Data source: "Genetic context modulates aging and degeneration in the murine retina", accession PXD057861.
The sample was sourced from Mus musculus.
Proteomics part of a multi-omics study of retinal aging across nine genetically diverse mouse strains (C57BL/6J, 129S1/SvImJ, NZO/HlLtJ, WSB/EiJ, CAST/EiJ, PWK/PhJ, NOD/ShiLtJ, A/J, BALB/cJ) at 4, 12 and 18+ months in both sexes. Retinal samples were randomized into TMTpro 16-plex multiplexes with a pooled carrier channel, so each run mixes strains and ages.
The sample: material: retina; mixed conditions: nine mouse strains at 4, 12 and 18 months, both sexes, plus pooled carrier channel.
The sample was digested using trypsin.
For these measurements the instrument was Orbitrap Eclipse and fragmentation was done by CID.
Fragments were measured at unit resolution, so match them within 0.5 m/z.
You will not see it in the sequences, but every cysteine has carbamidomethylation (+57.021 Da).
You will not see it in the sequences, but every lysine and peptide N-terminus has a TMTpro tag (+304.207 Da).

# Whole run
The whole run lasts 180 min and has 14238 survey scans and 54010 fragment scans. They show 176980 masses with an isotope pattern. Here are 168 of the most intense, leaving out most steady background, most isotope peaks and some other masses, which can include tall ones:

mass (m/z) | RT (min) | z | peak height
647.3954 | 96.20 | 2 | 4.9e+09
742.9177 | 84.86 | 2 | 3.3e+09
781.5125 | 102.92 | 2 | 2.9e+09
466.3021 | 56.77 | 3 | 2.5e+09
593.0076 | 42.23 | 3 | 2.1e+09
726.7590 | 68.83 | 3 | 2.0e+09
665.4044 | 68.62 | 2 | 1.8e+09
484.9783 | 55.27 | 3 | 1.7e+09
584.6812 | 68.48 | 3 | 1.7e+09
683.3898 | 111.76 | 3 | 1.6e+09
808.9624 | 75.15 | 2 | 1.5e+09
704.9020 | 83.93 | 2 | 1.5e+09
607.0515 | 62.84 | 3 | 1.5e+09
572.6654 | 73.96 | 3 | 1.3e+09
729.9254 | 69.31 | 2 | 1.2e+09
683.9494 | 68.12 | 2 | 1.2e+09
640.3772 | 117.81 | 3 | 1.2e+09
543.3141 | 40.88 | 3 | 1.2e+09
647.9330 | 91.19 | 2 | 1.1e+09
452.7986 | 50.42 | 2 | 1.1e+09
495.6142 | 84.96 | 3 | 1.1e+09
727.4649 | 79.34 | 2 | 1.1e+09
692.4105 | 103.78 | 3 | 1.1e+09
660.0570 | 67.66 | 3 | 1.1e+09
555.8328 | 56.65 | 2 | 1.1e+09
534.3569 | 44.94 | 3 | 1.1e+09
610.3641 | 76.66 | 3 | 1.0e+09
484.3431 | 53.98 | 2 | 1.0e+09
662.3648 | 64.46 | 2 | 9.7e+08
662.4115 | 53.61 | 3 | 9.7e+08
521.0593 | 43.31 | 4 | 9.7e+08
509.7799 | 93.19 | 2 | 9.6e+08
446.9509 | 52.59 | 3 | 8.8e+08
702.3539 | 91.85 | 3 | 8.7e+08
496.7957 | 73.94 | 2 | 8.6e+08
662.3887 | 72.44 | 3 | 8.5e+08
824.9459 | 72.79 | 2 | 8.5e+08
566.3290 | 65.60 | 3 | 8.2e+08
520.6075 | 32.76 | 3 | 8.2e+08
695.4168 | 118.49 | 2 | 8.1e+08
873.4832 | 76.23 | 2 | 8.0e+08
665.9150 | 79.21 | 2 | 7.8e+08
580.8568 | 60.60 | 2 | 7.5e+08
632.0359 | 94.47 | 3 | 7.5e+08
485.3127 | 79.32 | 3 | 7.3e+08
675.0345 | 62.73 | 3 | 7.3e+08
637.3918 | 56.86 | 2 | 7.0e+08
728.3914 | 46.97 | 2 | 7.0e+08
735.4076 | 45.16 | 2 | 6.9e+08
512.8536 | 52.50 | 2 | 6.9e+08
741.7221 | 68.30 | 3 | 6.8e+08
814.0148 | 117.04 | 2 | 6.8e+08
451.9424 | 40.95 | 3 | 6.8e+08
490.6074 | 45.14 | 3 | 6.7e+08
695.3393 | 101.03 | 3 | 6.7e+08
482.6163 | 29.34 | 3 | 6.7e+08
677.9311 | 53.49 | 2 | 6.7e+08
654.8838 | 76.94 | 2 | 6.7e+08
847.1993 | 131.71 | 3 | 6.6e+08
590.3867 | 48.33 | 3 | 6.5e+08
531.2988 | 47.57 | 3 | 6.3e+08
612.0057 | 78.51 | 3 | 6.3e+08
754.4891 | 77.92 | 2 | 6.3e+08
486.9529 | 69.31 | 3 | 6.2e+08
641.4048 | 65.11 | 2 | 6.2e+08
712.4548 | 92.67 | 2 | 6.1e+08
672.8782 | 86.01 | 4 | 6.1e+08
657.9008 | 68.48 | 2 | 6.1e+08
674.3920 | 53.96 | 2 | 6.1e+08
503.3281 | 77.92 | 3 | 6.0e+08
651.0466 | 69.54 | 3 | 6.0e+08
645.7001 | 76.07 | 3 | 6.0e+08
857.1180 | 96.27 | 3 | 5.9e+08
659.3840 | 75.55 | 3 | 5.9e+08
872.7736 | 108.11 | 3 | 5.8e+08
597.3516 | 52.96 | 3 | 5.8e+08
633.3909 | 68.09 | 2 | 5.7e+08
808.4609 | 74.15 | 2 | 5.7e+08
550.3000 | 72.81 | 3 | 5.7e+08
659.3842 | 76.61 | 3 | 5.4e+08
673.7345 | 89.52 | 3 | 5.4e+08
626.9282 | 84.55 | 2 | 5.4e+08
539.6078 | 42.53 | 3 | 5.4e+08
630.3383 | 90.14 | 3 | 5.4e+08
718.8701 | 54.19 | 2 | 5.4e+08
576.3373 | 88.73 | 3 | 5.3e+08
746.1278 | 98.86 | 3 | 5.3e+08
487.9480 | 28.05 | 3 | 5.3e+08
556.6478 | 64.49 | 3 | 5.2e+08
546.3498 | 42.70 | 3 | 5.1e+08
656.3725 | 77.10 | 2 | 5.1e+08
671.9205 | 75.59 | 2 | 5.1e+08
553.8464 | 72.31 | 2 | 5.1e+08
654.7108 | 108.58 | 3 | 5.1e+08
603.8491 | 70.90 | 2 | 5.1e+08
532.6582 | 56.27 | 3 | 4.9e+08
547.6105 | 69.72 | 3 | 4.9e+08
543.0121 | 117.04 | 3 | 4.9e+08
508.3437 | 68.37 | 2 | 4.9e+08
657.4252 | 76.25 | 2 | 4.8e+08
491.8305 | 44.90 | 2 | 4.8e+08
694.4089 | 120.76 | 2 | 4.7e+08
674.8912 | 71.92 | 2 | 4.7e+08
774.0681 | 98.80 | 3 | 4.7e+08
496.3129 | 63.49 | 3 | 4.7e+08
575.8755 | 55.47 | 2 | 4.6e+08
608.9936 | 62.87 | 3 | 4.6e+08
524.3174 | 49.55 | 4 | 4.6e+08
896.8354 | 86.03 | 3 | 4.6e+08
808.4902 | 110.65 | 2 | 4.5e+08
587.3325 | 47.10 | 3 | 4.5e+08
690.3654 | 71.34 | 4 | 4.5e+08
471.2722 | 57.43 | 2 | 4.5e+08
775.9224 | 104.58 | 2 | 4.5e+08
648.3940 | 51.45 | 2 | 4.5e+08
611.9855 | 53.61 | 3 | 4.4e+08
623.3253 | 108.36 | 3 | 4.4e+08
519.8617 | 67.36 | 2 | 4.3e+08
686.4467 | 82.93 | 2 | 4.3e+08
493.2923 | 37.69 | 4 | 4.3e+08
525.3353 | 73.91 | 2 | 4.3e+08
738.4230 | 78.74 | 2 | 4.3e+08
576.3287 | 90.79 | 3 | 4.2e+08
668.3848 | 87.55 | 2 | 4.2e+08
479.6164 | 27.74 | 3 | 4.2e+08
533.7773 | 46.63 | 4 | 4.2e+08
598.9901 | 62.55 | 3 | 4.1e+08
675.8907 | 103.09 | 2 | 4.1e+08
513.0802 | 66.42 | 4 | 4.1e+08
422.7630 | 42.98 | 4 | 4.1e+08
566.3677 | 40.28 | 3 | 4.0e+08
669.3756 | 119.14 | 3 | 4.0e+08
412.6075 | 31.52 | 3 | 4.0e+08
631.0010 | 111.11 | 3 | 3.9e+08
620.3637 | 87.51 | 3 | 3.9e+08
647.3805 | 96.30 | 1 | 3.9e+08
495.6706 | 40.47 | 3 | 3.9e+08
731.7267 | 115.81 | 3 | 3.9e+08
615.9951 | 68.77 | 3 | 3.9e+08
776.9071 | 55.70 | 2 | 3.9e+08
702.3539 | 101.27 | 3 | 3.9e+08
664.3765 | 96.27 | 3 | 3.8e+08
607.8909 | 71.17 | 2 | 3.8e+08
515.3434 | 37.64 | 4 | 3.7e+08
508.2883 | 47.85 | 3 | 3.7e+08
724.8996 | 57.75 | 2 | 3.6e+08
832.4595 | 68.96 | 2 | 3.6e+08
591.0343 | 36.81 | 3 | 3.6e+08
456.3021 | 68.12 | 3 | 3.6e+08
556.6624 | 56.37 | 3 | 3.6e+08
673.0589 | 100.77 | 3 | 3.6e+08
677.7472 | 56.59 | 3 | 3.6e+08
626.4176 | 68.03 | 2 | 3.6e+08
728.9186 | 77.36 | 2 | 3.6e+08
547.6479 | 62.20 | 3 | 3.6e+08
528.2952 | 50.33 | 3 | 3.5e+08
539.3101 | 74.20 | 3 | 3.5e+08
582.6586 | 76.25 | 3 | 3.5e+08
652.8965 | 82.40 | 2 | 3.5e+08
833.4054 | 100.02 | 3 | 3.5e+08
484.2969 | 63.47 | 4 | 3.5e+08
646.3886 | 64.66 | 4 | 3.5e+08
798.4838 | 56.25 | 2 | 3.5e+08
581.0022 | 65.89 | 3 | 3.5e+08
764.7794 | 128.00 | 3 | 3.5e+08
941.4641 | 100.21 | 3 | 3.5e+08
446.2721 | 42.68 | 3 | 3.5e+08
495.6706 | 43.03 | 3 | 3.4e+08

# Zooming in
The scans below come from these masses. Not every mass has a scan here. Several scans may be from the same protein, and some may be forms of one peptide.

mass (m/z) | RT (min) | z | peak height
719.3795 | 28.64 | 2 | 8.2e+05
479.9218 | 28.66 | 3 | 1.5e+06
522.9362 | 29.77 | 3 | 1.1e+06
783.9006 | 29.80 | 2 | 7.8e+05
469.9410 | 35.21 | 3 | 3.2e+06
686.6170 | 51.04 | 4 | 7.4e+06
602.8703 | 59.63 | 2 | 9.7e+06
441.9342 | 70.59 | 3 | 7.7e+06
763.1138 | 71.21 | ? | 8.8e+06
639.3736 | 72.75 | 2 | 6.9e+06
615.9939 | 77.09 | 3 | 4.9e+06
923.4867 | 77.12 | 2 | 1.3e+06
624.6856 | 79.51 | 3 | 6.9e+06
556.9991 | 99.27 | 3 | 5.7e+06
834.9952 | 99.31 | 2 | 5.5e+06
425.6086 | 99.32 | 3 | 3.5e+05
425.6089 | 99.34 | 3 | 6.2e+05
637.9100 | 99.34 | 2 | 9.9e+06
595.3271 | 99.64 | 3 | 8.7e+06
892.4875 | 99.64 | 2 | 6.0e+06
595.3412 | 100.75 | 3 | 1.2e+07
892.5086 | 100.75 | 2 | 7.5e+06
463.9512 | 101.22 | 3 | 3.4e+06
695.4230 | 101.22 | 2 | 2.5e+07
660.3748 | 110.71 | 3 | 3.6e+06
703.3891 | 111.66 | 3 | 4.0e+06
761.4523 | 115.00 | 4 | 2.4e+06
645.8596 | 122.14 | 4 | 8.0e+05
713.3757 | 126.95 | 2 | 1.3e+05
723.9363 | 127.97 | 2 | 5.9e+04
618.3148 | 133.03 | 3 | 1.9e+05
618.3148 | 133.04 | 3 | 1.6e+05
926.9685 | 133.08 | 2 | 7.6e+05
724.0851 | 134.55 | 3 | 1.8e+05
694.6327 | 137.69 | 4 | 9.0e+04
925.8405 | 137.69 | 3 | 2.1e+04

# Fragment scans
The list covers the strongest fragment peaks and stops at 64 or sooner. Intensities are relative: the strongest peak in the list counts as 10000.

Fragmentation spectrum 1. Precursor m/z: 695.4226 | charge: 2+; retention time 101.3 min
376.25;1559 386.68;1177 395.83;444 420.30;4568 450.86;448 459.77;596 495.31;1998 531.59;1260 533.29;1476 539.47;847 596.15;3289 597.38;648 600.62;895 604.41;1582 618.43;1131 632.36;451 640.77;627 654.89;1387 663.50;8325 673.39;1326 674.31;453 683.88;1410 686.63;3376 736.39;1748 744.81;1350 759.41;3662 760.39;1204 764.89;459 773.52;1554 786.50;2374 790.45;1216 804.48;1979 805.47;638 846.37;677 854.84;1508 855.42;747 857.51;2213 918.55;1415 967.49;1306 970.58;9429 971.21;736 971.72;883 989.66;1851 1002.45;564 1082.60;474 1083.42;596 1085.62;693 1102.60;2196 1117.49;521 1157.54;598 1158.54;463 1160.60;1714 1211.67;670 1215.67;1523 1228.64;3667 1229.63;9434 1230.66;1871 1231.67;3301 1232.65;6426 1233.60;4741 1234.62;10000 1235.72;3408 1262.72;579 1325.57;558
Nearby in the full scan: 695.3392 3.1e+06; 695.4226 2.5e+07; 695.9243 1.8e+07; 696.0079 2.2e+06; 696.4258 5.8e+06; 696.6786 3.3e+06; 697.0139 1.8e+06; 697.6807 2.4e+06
Peptide: DLASVQALLR
Estimated probability: 99%
Ions assigned:
  786.50 y7
  857.51 y8
  970.58 y9
  420.30 b1
  533.29 b2
  604.41 b3
  790.45 b5
  918.55 b6
  989.66 b7
  1102.60 b8
  1215.67 b9
  673.39 b4-H2O
  1085.62 b8-NH3
  686.63 precursor-H2O^2
  674.31 b4-H2O M+1

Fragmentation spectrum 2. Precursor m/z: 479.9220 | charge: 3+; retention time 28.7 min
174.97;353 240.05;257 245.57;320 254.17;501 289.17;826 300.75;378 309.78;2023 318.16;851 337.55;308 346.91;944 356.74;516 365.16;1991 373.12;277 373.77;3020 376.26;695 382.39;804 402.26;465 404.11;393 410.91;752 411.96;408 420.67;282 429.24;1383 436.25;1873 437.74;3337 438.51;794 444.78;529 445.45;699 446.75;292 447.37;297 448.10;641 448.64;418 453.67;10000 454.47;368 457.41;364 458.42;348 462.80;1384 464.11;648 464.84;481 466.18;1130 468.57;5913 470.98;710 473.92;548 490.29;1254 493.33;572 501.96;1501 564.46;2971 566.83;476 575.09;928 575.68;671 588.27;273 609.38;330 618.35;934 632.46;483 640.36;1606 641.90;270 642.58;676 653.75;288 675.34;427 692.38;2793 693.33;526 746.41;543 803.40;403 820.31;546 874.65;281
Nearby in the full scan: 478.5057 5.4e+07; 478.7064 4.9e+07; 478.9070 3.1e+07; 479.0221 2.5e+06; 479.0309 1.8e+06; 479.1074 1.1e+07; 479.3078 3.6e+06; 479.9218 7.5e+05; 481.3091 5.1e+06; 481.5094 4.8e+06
Peptide: ANQQQQFNR
Estimated probability: 99%
Ions assigned:
  289.17 y2
  436.25 y3
  692.38 y5
  346.91 y5^2
  410.91 y6^2
  376.26 b1
  490.29 b2
  618.35 b3
  309.78 b3^2
  746.41 b4
  373.77 b4^2
  437.74 b5^2
  501.96 b6^2
  693.33 y5 M+1

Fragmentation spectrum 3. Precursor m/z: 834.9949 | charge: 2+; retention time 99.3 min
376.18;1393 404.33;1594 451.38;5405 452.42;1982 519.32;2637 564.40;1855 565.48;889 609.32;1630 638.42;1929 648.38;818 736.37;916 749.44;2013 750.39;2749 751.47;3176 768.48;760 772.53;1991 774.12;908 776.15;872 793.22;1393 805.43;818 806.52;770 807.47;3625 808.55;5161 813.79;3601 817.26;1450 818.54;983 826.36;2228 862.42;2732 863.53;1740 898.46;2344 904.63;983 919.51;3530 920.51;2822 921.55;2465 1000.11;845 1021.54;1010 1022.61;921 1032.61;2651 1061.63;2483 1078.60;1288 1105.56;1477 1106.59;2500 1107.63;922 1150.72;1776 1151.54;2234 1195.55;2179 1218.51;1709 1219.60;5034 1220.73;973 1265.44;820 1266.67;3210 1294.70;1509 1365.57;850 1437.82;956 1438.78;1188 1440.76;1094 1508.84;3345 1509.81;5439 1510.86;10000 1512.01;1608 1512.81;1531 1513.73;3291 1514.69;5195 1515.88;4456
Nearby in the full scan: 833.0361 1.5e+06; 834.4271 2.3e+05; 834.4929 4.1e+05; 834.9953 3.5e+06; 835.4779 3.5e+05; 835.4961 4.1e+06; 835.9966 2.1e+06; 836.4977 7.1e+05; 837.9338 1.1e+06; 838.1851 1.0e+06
Peptide: VDETIGWIK
Estimated probability: 99%
Ions assigned:
  451.38 y1
  564.40 y2
  750.39 y3
  807.47 y4
  1021.54 y6
  1150.72 y7
  519.32 b2
  648.38 b3
  749.44 b4
  862.42 b5
  919.51 b6
  1105.56 b7
  1218.51 b8
  376.18 a1
  404.33 b1 or y4^2
  452.42 y1 M+1
  565.48 y2 M+1
  863.53 b5 M+1

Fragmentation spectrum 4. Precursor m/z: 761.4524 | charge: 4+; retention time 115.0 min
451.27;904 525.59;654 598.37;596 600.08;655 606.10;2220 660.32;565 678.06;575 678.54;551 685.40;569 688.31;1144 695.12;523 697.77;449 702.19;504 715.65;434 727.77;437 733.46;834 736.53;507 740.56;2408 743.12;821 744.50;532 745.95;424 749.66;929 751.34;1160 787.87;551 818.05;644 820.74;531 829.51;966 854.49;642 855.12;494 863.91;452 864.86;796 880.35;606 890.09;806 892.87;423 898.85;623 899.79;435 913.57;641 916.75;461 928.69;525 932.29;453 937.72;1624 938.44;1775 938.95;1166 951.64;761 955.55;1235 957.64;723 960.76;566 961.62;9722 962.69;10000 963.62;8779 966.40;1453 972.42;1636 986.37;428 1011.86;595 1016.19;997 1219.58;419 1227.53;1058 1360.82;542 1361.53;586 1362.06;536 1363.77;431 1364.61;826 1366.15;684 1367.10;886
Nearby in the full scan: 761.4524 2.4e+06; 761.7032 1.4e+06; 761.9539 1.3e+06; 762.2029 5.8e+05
Peptide: AFVEFLTDEIKEEKK
Estimated probability: 99%
Ions assigned:
  451.27 y1
  606.10 y7^3
  966.40 y8^2
  890.09 y14^3
  751.34 b4
  1227.53 b8
  951.64 b11^2
  1016.19 b12^2
  733.46 b4-H2O
  880.35 b5-H2O

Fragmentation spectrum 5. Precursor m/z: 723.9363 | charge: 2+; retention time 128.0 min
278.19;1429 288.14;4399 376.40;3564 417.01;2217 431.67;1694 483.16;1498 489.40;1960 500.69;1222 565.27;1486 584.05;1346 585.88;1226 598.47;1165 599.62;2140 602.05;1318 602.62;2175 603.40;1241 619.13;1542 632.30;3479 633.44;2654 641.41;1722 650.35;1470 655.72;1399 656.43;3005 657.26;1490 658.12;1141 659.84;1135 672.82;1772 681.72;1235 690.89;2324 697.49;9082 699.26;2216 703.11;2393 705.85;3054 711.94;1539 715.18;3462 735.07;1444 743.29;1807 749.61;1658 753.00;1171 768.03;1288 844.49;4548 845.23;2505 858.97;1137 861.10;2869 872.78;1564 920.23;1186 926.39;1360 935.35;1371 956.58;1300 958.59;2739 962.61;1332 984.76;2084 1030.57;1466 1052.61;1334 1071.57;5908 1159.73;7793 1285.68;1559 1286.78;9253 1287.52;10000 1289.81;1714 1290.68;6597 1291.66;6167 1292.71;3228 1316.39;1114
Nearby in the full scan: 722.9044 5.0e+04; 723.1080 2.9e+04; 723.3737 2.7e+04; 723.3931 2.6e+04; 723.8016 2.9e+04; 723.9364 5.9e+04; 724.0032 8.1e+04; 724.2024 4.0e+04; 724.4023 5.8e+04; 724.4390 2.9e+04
Peptide: ALLELWELR
Estimated probability: 98%
Ions assigned:
  288.14 y2
  417.01 y3
  845.23 y6
  958.59 y7
  1071.57 y8
  376.40 b1
  489.40 b2
  602.62 b3
  844.49 b5
  1030.57 b6
  1159.73 b7
  699.26 y5-NH3
  715.18 precursor-H2O^2

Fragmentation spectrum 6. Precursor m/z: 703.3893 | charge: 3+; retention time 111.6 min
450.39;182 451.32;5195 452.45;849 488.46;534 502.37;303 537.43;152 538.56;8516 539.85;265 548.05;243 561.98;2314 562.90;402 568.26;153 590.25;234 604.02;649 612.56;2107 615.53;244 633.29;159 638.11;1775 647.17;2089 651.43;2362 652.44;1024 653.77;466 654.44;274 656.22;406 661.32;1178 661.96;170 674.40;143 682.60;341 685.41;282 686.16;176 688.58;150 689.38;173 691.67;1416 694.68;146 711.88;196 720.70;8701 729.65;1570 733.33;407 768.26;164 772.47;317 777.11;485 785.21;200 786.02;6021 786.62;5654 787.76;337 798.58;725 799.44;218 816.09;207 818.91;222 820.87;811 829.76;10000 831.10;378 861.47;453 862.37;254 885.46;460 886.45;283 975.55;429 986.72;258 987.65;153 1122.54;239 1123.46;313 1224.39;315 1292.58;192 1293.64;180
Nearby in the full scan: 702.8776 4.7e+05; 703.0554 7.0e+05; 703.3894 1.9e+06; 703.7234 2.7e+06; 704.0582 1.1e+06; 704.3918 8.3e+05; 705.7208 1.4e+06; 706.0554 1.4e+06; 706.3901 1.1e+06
Peptide: EADIQNFTSFISK
Estimated probability: 99%
Ions assigned:
  451.32 y1
  538.56 y2
  651.43 y3
  798.58 y4
  885.46 y5
  986.72 y6
  733.33 b4
  861.47 b5
  975.55 b6
  488.46 b6^2
  1122.54 b7
  561.98 b7^2
  612.56 b8^2
  729.65 b10^2
  786.02 b11^2
  829.76 b12^2
  647.17 b9-H2O^2
  720.70 b10-H2O^2
  820.87 b12-H2O^2 or b12-NH3^2
  452.45 y1 M+1
  652.44 y3 M+1
  799.44 y4 M+1
  862.37 b5 M+1
  886.45 y5 M+1
  987.65 y6 M+1

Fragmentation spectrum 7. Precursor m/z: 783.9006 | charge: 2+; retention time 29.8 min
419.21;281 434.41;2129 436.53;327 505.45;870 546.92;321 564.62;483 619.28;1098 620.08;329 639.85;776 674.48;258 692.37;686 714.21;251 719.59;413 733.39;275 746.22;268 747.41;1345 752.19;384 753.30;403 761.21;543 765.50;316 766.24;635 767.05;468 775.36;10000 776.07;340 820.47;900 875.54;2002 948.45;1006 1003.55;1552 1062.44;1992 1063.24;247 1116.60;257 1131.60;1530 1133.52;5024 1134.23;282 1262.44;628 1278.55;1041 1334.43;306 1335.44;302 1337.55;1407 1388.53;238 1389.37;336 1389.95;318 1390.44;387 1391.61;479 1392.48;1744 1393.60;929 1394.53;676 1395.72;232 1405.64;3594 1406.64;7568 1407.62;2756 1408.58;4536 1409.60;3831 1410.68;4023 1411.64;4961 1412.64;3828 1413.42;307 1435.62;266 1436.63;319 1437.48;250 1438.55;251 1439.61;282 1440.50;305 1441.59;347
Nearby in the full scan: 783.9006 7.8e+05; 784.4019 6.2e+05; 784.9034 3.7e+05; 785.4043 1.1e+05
Compared with scan 2, the neutral mass is about 129.04 Da heavier. Shared peaks include that scan's y5. Moved by the same mass: that scan's b1 to 505.45 (b2 here), b2 to 619.28 (b3 here), b3 to 747.41 (b4 here), b4 to 875.54 (b5 here).
Peptide: EANQQQQFNR
Estimated probability: 99%
Ions assigned:
  692.37 y5
  820.47 y6
  948.45 y7
  1062.44 y8
  1133.52 y9
  434.41 b1
  505.45 b2
  619.28 b3
  747.41 b4
  875.54 b5
  1003.55 b6
  1131.60 b7
  1278.55 b8
  1392.48 b9
  419.21 y3-NH3
  1116.60 y9-NH3
  1063.24 y8 M+1
  1393.60 b9 M+1

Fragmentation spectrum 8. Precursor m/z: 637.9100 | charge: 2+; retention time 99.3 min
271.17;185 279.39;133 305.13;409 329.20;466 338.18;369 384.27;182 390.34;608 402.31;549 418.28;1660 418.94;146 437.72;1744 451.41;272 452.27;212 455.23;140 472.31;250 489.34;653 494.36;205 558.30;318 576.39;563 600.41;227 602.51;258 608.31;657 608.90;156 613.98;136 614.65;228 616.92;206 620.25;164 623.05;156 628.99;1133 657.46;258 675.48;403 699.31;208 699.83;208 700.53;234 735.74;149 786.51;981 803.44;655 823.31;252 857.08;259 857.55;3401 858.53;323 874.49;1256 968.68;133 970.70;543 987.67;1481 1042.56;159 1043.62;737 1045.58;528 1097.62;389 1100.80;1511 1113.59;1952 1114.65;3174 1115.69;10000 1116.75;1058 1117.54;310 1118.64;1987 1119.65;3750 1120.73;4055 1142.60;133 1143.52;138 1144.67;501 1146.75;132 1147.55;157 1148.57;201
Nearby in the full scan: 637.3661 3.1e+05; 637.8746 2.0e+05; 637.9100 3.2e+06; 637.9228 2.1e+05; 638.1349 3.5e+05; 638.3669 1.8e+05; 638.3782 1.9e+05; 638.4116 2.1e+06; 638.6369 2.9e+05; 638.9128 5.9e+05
Compared with scan 1, this peptide measures about 115.03 Da lighter. The peaks in common include scan 1's y7 and y8. Shifted by that mass: that scan's b2 to 418.28 (b1 here), b3 to 489.34 (b2 here), b5 to 675.48 (b4 here), b6 to 803.44 (b5 here), b7 to 874.49 (b6 here).
Peptide: LASVQALLR
Estimated probability: 99%
Ions assigned:
  472.31 y4
  600.41 y5
  786.51 y7
  857.55 y8
  418.28 b1
  489.34 b2
  576.39 b3
  675.48 b4
  803.44 b5
  874.49 b6
  987.67 b7
  1100.80 b8
  558.30 b3-H2O
  657.46 b4-H2O
  970.70 b7-NH3
  390.34 a1
  628.99 precursor-H2O^2
  858.53 y8 M+1

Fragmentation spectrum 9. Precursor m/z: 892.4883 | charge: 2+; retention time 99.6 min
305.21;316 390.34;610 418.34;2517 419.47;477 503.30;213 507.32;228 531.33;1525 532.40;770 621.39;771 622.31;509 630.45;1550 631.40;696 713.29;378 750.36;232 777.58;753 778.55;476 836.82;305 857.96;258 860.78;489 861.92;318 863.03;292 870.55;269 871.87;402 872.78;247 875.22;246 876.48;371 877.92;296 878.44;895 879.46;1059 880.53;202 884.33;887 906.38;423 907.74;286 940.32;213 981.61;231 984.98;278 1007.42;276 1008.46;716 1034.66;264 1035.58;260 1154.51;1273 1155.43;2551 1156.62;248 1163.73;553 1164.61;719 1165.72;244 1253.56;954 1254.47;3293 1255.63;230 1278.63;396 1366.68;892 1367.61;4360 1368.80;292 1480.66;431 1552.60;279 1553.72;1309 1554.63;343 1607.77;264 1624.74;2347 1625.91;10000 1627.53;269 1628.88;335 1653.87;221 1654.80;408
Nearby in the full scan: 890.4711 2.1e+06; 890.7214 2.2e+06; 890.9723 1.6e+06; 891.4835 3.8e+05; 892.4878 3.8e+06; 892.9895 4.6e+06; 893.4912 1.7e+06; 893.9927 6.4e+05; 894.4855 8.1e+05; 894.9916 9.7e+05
Peptide: LIVFEQENFQGR
Estimated probability: 99%
Ions assigned:
  507.32 y4
  621.39 y5
  750.36 y6
  878.44 y7
  1007.42 y8
  1154.51 y9
  1253.56 y10
  1366.68 y11
  418.34 b1
  531.33 b2
  630.45 b3
  777.58 b4
  1034.66 b6
  1163.73 b7
  390.34 a1
  884.33 precursor-NH3^2
  419.47 b1 M+1
  631.40 b3 M+1
  778.55 b4 M+1

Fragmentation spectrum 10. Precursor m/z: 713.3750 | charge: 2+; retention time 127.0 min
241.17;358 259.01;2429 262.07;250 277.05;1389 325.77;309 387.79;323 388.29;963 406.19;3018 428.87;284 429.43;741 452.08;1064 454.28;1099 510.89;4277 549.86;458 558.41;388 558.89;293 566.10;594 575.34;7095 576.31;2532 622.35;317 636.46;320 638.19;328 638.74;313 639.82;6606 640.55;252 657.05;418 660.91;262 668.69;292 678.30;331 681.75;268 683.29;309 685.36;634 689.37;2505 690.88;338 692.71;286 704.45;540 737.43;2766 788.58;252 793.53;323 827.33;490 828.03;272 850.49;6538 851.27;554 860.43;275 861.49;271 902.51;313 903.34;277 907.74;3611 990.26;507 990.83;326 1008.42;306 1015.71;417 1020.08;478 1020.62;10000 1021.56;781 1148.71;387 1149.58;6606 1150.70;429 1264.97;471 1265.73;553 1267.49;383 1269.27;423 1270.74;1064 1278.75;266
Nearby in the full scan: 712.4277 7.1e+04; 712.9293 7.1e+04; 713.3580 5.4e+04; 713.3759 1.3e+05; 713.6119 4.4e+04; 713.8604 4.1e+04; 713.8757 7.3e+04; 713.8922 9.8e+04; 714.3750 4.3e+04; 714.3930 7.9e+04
Peptide: FADVLGLEEE
Estimated probability: 99%
Ions assigned:
  277.05 y2
  406.19 y3
  576.31 y5
  689.37 y6
  737.43 b4
  850.49 b5
  1020.62 b7
  1149.58 b8
  1278.75 b9
  259.01 y2-H2O
  388.29 y3-H2O
  704.45 precursor-H2O^2
  1021.56 b7 M+1
  1150.70 b8 M+1

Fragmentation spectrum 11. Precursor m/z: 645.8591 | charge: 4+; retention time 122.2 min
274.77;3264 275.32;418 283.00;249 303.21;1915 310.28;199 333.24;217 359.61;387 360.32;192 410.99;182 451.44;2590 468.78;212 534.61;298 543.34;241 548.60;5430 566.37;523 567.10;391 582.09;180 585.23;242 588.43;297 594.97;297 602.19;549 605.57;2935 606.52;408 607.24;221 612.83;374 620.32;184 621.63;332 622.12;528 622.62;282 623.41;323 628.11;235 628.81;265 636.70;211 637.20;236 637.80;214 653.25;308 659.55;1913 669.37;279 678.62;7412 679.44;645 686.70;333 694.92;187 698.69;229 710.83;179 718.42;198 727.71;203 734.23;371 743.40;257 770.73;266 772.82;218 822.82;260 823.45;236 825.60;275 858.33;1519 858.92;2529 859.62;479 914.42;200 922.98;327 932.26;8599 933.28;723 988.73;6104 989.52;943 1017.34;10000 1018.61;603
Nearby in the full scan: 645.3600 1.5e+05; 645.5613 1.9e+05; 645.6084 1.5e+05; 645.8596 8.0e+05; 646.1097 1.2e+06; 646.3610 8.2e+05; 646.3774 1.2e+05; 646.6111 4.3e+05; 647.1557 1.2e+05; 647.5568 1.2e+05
Peptide: YPIFFFGTHETAFLGPK
Estimated probability: 99%
Ions assigned:
  451.44 y1
  548.60 y2
  274.77 y2^2
  605.57 y3
  303.21 y3^2
  678.62 b3
  825.60 b4
  858.92 b12^2
  932.26 b13^2
  988.73 b14^2
  1017.34 b15^2
  606.52 y3 M+1
  679.44 b3 M+1

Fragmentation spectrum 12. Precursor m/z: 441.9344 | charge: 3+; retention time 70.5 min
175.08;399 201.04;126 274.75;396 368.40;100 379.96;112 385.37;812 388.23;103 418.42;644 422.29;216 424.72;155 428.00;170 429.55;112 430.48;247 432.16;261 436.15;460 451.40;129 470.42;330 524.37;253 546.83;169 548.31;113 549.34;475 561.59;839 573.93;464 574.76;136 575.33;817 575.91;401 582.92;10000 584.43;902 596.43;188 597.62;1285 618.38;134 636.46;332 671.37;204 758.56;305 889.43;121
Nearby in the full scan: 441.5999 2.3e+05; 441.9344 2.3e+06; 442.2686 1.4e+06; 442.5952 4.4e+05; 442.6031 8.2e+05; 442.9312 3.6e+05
Peptide: LMSFRPIR
Estimated probability: 99%
Ions assigned:
  175.08 y1
  385.37 y3
  418.42 b1
  549.34 b2
  636.46 b3
  470.42 b5^2
  575.33 b7^2
  524.37 y4-NH3
  758.56 y6-NH3
  436.15 precursor-H2O^3

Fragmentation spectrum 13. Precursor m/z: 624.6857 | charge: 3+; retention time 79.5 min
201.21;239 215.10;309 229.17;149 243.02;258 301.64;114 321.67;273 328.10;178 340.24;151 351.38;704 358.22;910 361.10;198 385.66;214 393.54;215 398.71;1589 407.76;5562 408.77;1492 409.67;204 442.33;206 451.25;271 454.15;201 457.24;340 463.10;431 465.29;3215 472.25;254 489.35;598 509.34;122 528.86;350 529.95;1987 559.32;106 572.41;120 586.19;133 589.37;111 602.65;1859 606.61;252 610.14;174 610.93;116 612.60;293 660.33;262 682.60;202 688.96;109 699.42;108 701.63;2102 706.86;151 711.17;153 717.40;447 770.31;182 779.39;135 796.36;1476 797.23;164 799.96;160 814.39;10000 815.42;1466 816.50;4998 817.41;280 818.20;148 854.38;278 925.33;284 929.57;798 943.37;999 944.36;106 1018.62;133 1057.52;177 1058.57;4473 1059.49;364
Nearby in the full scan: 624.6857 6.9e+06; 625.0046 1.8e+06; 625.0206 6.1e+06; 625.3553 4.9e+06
Peptide: LDPADLQLLLDWVG
Estimated probability: 70%
Ions assigned:
  943.37 y8
  701.63 b4
  816.50 b5
  929.57 b6
  465.29 b6^2
  817.41 b5 M+1
  944.36 y8 M+1

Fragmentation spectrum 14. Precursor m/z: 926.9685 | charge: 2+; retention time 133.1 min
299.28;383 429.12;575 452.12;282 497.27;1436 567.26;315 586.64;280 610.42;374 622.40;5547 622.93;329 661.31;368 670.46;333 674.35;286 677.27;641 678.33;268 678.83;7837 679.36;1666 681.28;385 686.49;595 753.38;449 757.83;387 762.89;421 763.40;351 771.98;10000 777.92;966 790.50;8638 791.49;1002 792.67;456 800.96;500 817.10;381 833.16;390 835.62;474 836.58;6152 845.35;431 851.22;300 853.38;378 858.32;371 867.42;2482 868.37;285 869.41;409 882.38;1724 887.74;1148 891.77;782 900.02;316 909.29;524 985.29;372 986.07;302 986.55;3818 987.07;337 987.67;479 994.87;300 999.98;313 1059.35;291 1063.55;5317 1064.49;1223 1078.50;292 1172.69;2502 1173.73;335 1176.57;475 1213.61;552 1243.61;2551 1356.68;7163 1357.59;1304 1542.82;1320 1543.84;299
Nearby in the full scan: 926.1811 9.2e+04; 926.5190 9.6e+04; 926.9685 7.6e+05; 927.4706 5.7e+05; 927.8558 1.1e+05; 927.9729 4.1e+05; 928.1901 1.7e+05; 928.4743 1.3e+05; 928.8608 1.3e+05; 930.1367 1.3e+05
Peptide: ADADLPVGEALWEY
Estimated probability: 99%
Ions assigned:
  497.27 y3
  610.42 y4
  681.28 y5
  867.42 y7
  1063.55 y9
  1176.57 y10
  677.27 b4
  790.50 b5
  986.55 b7
  1172.69 b9
  1243.61 b10
  1356.68 b11
  1542.82 b12
  869.41 b6-H2O
  678.33 b4 M+1
  791.49 b5 M+1
  868.37 y7 M+1
  1064.49 y9 M+1
  1173.73 b9 M+1
  1357.59 b11 M+1
  1543.84 b12 M+1

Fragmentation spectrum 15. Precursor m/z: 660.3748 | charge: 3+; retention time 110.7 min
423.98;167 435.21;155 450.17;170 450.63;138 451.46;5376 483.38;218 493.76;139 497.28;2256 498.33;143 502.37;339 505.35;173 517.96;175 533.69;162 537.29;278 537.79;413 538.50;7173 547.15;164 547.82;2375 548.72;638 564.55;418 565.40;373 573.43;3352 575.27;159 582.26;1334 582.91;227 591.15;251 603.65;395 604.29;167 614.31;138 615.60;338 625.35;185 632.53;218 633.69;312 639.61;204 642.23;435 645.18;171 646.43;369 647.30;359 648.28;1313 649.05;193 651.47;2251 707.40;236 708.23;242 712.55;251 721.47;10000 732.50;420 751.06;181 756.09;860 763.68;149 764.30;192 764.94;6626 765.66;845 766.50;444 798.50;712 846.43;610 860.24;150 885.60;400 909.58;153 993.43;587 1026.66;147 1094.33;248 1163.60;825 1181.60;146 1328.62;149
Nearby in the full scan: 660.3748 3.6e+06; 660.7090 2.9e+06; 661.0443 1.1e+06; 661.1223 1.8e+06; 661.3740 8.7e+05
Against scan 6, this peptide measures about 129.04 Da lighter. Recurring here: scan 6's y1, y2, y3, y4 and y5. Shifted by that mass, divided by the ion's charge: scan 6's b5 to 732.50 (b4 here), b6 to 846.43 (b5 here), b7 to 993.43 (b6 here), b7^2 to 497.28 (b6^2 here), b8^2 to 547.82 (b7^2 here).
Peptide: ADIQNFTSFISK
Estimated probability: 99%
Ions assigned:
  451.46 y1
  538.50 y2
  651.47 y3
  798.50 y4
  885.60 y5
  732.50 b4
  846.43 b5
  993.43 b6
  497.28 b6^2
  547.82 b7^2
  721.47 b10^2
  764.94 b11^2
  1163.60 b8-H2O
  582.26 b8-H2O^2
  712.55 b10-H2O^2
  756.09 b11-H2O^2

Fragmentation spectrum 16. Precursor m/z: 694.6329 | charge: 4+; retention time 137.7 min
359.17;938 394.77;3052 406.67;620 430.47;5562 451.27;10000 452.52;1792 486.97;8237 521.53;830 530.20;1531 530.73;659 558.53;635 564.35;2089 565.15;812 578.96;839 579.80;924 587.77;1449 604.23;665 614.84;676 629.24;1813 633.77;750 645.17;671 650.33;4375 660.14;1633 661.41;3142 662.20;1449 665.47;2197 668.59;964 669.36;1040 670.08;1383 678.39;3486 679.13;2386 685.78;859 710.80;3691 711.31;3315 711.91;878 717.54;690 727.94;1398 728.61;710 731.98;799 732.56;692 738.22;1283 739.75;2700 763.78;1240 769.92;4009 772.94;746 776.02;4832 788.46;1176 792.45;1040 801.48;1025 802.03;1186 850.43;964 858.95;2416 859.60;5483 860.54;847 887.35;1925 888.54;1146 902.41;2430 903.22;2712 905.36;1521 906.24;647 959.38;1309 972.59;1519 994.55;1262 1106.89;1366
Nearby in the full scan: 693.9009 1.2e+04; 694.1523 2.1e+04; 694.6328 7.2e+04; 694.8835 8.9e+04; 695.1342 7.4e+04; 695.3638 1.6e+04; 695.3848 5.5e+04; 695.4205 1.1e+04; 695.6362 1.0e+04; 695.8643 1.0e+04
Peptide: NGQLAAISDFVGEDELFTLK
Estimated probability: 99%
Ions assigned:
  451.27 y1
  564.35 y2
  665.47 y3
  406.67 y4^2
  678.39 y9^2
  727.94 y10^2
  801.48 y11^2
  858.95 y12^2
  902.41 y13^2
  959.38 y14^2
  994.55 y15^2
  604.23 b3
  717.54 b4
  788.46 b5
  430.47 b6^2
  972.59 b7
  486.97 b7^2
  661.41 b10^2
  710.80 b11^2
  739.75 b12^2
  1106.89 b18^2
  565.15 y2 M+1

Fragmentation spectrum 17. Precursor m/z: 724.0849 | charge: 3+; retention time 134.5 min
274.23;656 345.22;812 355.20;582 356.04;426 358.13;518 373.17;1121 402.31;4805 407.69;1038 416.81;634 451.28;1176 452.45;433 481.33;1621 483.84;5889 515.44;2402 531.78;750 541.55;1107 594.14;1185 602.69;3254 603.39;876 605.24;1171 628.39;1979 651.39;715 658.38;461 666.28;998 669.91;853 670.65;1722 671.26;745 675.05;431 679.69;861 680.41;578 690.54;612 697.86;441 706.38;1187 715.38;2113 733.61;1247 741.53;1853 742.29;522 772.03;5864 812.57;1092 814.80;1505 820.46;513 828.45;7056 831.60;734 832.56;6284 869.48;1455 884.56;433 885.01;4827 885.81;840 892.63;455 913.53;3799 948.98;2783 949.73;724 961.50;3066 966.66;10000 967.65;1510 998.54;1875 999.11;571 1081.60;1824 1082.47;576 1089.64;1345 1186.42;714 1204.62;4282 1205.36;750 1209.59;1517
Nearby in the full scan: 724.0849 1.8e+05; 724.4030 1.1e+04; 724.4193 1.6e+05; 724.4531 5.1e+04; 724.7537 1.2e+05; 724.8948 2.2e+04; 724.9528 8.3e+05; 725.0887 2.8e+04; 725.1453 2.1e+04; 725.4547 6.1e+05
Peptide: LLDSVEQDPGALLLGAVR
Estimated probability: 99%
Ions assigned:
  274.23 y2
  345.22 y3
  402.31 y4
  515.44 y5
  628.39 y6
  741.53 y7
  812.57 y8
  869.48 y9
  966.66 y10
  483.84 y10^2
  1081.60 y11
  541.55 y11^2
  1209.59 y12
  605.24 y12^2
  669.91 y13^2
  820.46 y16^2
  832.56 b5
  961.50 b6
  481.33 b6^2
  1089.64 b7
  1204.62 b8
  651.39 b9^2
  772.03 b12^2
  828.45 b13^2
  885.01 b14^2
  913.53 b15^2
  948.98 b16^2
  998.54 b17^2
  706.38 b11-H2O^2
  715.38 b11^2 or b4-H2O
  967.65 y10 M+1
  1082.47 y11 M+1

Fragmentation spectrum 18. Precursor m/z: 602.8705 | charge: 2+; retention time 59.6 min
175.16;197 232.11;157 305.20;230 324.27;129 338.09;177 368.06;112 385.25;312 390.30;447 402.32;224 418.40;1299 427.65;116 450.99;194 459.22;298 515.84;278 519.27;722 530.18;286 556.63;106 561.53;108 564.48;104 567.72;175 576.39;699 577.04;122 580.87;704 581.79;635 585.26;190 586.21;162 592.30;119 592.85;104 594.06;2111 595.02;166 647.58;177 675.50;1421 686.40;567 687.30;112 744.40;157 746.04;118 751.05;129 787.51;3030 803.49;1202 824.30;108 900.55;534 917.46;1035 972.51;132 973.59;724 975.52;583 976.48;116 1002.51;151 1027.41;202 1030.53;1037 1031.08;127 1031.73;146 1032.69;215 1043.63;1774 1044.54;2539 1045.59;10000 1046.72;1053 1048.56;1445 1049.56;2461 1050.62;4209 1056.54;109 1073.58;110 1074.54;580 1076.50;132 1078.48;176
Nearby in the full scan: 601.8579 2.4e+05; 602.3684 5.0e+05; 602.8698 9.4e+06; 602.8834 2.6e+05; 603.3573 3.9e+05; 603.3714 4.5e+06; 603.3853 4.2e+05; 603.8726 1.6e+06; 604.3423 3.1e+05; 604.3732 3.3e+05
Peptide: LTGVQNLR
Estimated probability: 99%
Ions assigned:
  402.32 y3
  530.18 y4
  686.40 y6
  787.51 y7
  418.40 b1
  519.27 b2
  576.39 b3
  675.50 b4
  803.49 b5
  917.46 b6
  1030.53 b7
  900.55 b6-NH3
  390.30 a1
  594.06 precursor-H2O^2
  687.30 y6 M+1

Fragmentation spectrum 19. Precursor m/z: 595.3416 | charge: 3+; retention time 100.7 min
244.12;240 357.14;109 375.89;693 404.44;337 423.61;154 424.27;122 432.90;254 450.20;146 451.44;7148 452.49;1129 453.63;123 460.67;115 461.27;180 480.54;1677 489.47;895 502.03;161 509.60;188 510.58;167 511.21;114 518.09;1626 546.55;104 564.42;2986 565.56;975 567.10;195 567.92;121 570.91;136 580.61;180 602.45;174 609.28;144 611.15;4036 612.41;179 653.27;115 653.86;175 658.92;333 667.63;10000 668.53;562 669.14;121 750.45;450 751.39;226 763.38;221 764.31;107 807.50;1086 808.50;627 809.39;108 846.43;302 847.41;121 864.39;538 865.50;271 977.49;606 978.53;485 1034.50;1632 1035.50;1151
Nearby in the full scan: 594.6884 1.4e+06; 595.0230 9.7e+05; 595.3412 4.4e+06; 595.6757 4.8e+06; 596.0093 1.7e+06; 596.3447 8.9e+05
Compared with scan 3, the neutral mass is about 115.03 Da heavier. Shared peaks include scan 3's y1, y2, y3 and y4. Shifted by that mass: scan 3's b3 to 763.38 (b4 here), b4 to 864.39 (b5 here), b5 to 977.49 (b6 here), b6 to 1034.50 (b7 here).
Peptide: DVDETIGWIK
Estimated probability: 99%
Ions assigned:
  451.44 y1
  564.42 y2
  750.45 y3
  375.89 y3^2
  807.50 y4
  404.44 y4^2
  763.38 b4
  864.39 b5
  432.90 b5^2
  977.49 b6
  489.47 b6^2
  1034.50 b7
  518.09 b7^2
  611.15 b8^2
  667.63 b9^2
  846.43 b5-H2O
  480.54 b6-H2O^2
  452.49 y1 M+1
  565.56 y2 M+1
  751.39 y3 M+1
  764.31 b4 M+1
  808.50 y4 M+1
  847.41 b5-H2O M+1
  865.50 b5 M+1
  1035.50 b7 M+1

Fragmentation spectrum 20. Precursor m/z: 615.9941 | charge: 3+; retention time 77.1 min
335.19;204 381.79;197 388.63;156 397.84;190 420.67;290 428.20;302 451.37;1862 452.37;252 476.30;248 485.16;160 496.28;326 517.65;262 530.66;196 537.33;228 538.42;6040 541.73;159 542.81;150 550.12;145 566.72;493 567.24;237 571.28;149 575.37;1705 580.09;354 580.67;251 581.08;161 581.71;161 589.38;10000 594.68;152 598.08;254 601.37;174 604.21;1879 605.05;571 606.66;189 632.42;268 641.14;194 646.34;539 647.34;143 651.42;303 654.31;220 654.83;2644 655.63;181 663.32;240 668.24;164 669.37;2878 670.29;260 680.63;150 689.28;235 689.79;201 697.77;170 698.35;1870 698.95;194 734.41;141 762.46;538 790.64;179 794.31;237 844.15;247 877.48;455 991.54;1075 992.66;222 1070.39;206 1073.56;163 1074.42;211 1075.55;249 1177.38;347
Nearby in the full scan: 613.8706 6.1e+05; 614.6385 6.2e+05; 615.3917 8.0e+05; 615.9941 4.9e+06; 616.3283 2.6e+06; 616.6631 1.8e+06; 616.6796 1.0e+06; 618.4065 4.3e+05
Peptide: TEQVDNWMSK
Estimated probability: 99%
Ions assigned:
  451.37 y1
  538.42 y2
  669.37 y3
  335.19 y3^2
  663.32 b3
  762.46 b4
  877.48 b5
  991.54 b6
  496.28 b6^2
  589.38 b7^2
  654.83 b8^2
  698.35 b9^2
  651.42 y3-H2O
  476.30 y5-H2O^2
  452.37 y1 M+1
  670.29 y3 M+1
  992.66 b6 M+1

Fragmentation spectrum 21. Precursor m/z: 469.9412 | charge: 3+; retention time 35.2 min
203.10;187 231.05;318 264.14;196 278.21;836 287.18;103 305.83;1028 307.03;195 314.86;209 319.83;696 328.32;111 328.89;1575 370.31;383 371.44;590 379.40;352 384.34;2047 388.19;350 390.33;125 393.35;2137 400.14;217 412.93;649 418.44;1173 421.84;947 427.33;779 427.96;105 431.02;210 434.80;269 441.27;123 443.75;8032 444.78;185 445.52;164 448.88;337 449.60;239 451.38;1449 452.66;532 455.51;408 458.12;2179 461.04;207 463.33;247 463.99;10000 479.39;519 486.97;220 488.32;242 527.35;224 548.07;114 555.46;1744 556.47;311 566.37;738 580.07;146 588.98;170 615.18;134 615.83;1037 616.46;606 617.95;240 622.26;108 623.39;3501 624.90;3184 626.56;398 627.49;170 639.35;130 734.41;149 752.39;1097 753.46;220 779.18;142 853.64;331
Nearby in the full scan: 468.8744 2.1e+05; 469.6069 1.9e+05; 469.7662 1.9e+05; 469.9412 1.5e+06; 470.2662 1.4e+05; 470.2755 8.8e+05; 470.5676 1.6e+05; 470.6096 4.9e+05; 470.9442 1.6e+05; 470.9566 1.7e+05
Peptide: LHTEGDK
Estimated probability: 99%
Ions assigned:
  451.38 y1
  566.37 y2
  623.39 y3
  752.39 y4
  853.64 y5
  427.33 y5^2
  555.46 b2
  278.21 b2^2
  328.89 b3^2
  393.35 b4^2
  421.84 b5^2
  479.39 b6^2
  384.34 b4-H2O^2
  527.35 a2
  418.44 b1 or y5-H2O^2
  463.99 precursor-H2O^3
  556.47 b2 M+1
  753.46 y4 M+1

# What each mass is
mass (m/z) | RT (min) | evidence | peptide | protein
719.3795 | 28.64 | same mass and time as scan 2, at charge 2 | ANQQQQFNR | Sptan1
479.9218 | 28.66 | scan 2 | ANQQQQFNR | Sptan1
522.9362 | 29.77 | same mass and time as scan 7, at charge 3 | EANQQQQFNR | Sptan1
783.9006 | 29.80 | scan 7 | EANQQQQFNR | Sptan1
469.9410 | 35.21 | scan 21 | LHTEGDK | C1qbp
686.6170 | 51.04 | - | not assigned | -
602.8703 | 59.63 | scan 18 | LTGVQNLR | Sptan1
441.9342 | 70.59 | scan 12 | LMSFRPIR | Crybb1
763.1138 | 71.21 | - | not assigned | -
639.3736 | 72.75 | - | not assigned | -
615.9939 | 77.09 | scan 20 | TEQVDNWMSK | Sptan1
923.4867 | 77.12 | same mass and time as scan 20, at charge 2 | TEQVDNWMSK | Sptan1
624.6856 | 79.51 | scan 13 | LDPADLQLLLDWVG (uncertain) | Mon1b, if the peptide is right
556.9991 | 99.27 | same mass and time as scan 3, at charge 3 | VDETIGWIK | Sptan1
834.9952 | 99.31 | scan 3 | VDETIGWIK | Sptan1
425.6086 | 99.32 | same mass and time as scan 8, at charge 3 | LASVQALLR | Sptan1
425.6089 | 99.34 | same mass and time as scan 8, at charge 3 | LASVQALLR | Sptan1
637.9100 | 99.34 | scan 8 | LASVQALLR | Sptan1
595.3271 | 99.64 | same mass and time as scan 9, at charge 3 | LIVFEQENFQGR | Crybb1
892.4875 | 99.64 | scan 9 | LIVFEQENFQGR | Crybb1
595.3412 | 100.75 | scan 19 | DVDETIGWIK | Sptan1
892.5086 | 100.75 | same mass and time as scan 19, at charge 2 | DVDETIGWIK | Sptan1
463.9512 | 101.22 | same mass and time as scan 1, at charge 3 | DLASVQALLR | Sptan1
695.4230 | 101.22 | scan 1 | DLASVQALLR | Sptan1
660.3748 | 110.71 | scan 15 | ADIQNFTSFISK | Eci1
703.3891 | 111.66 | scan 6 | EADIQNFTSFISK | Eci1
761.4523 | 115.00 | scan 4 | AFVEFLTDEIKEEKK | C1qbp
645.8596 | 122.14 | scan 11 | YPIFFFGTHETAFLGPK | Hdgfl3 (or a close relative)
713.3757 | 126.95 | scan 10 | FADVLGLEEE | Uchl1
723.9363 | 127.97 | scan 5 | ALLELWELR | Sptan1
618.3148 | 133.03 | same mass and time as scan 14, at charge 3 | ADADLPVGEALWEY | Fscn2
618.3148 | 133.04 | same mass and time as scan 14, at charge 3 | ADADLPVGEALWEY | Fscn2
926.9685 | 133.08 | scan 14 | ADADLPVGEALWEY | Fscn2
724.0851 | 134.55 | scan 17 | LLDSVEQDPGALLLGAVR | Mon1b
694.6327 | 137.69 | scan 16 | NGQLAAISDFVGEDELFTLK | Fscn2
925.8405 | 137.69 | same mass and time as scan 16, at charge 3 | NGQLAAISDFVGEDELFTLK | Fscn2

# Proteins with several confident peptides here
- Scans 1, 2, 3, 5, 7, 8, 18, 19 and 20: 9 peptides of Spectrin alpha chain, non-erythrocytic 1 (Sptan1, P16546). These scans cover residues 263-272, 286-295, 451-459, 476-485, 676-685 and 1796-1803 of its 2472 residues.
- Scans 4 and 21: 2 peptides of Complement component 1 Q subcomponent-binding protein, mitochondrial (C1qbp, O35658). These scans cover residues 71-92 of its 278 residues.
- Scans 6 and 15: 2 peptides of Enoyl-CoA delta isomerase 1, mitochondrial (Eci1, P42125). These scans cover residues 258-270 of its 289 residues.
- Scans 9 and 12: 2 peptides of Beta-crystallin B1 (Crybb1, Q9WVJ5). These scans cover residues 59-70 and 134-141 of its 250 residues.
- Scans 14 and 16: 2 peptides of Fascin-2 (Fscn2, Q32M02). These scans cover residues 358-377 and 479-492 of its 492 residues.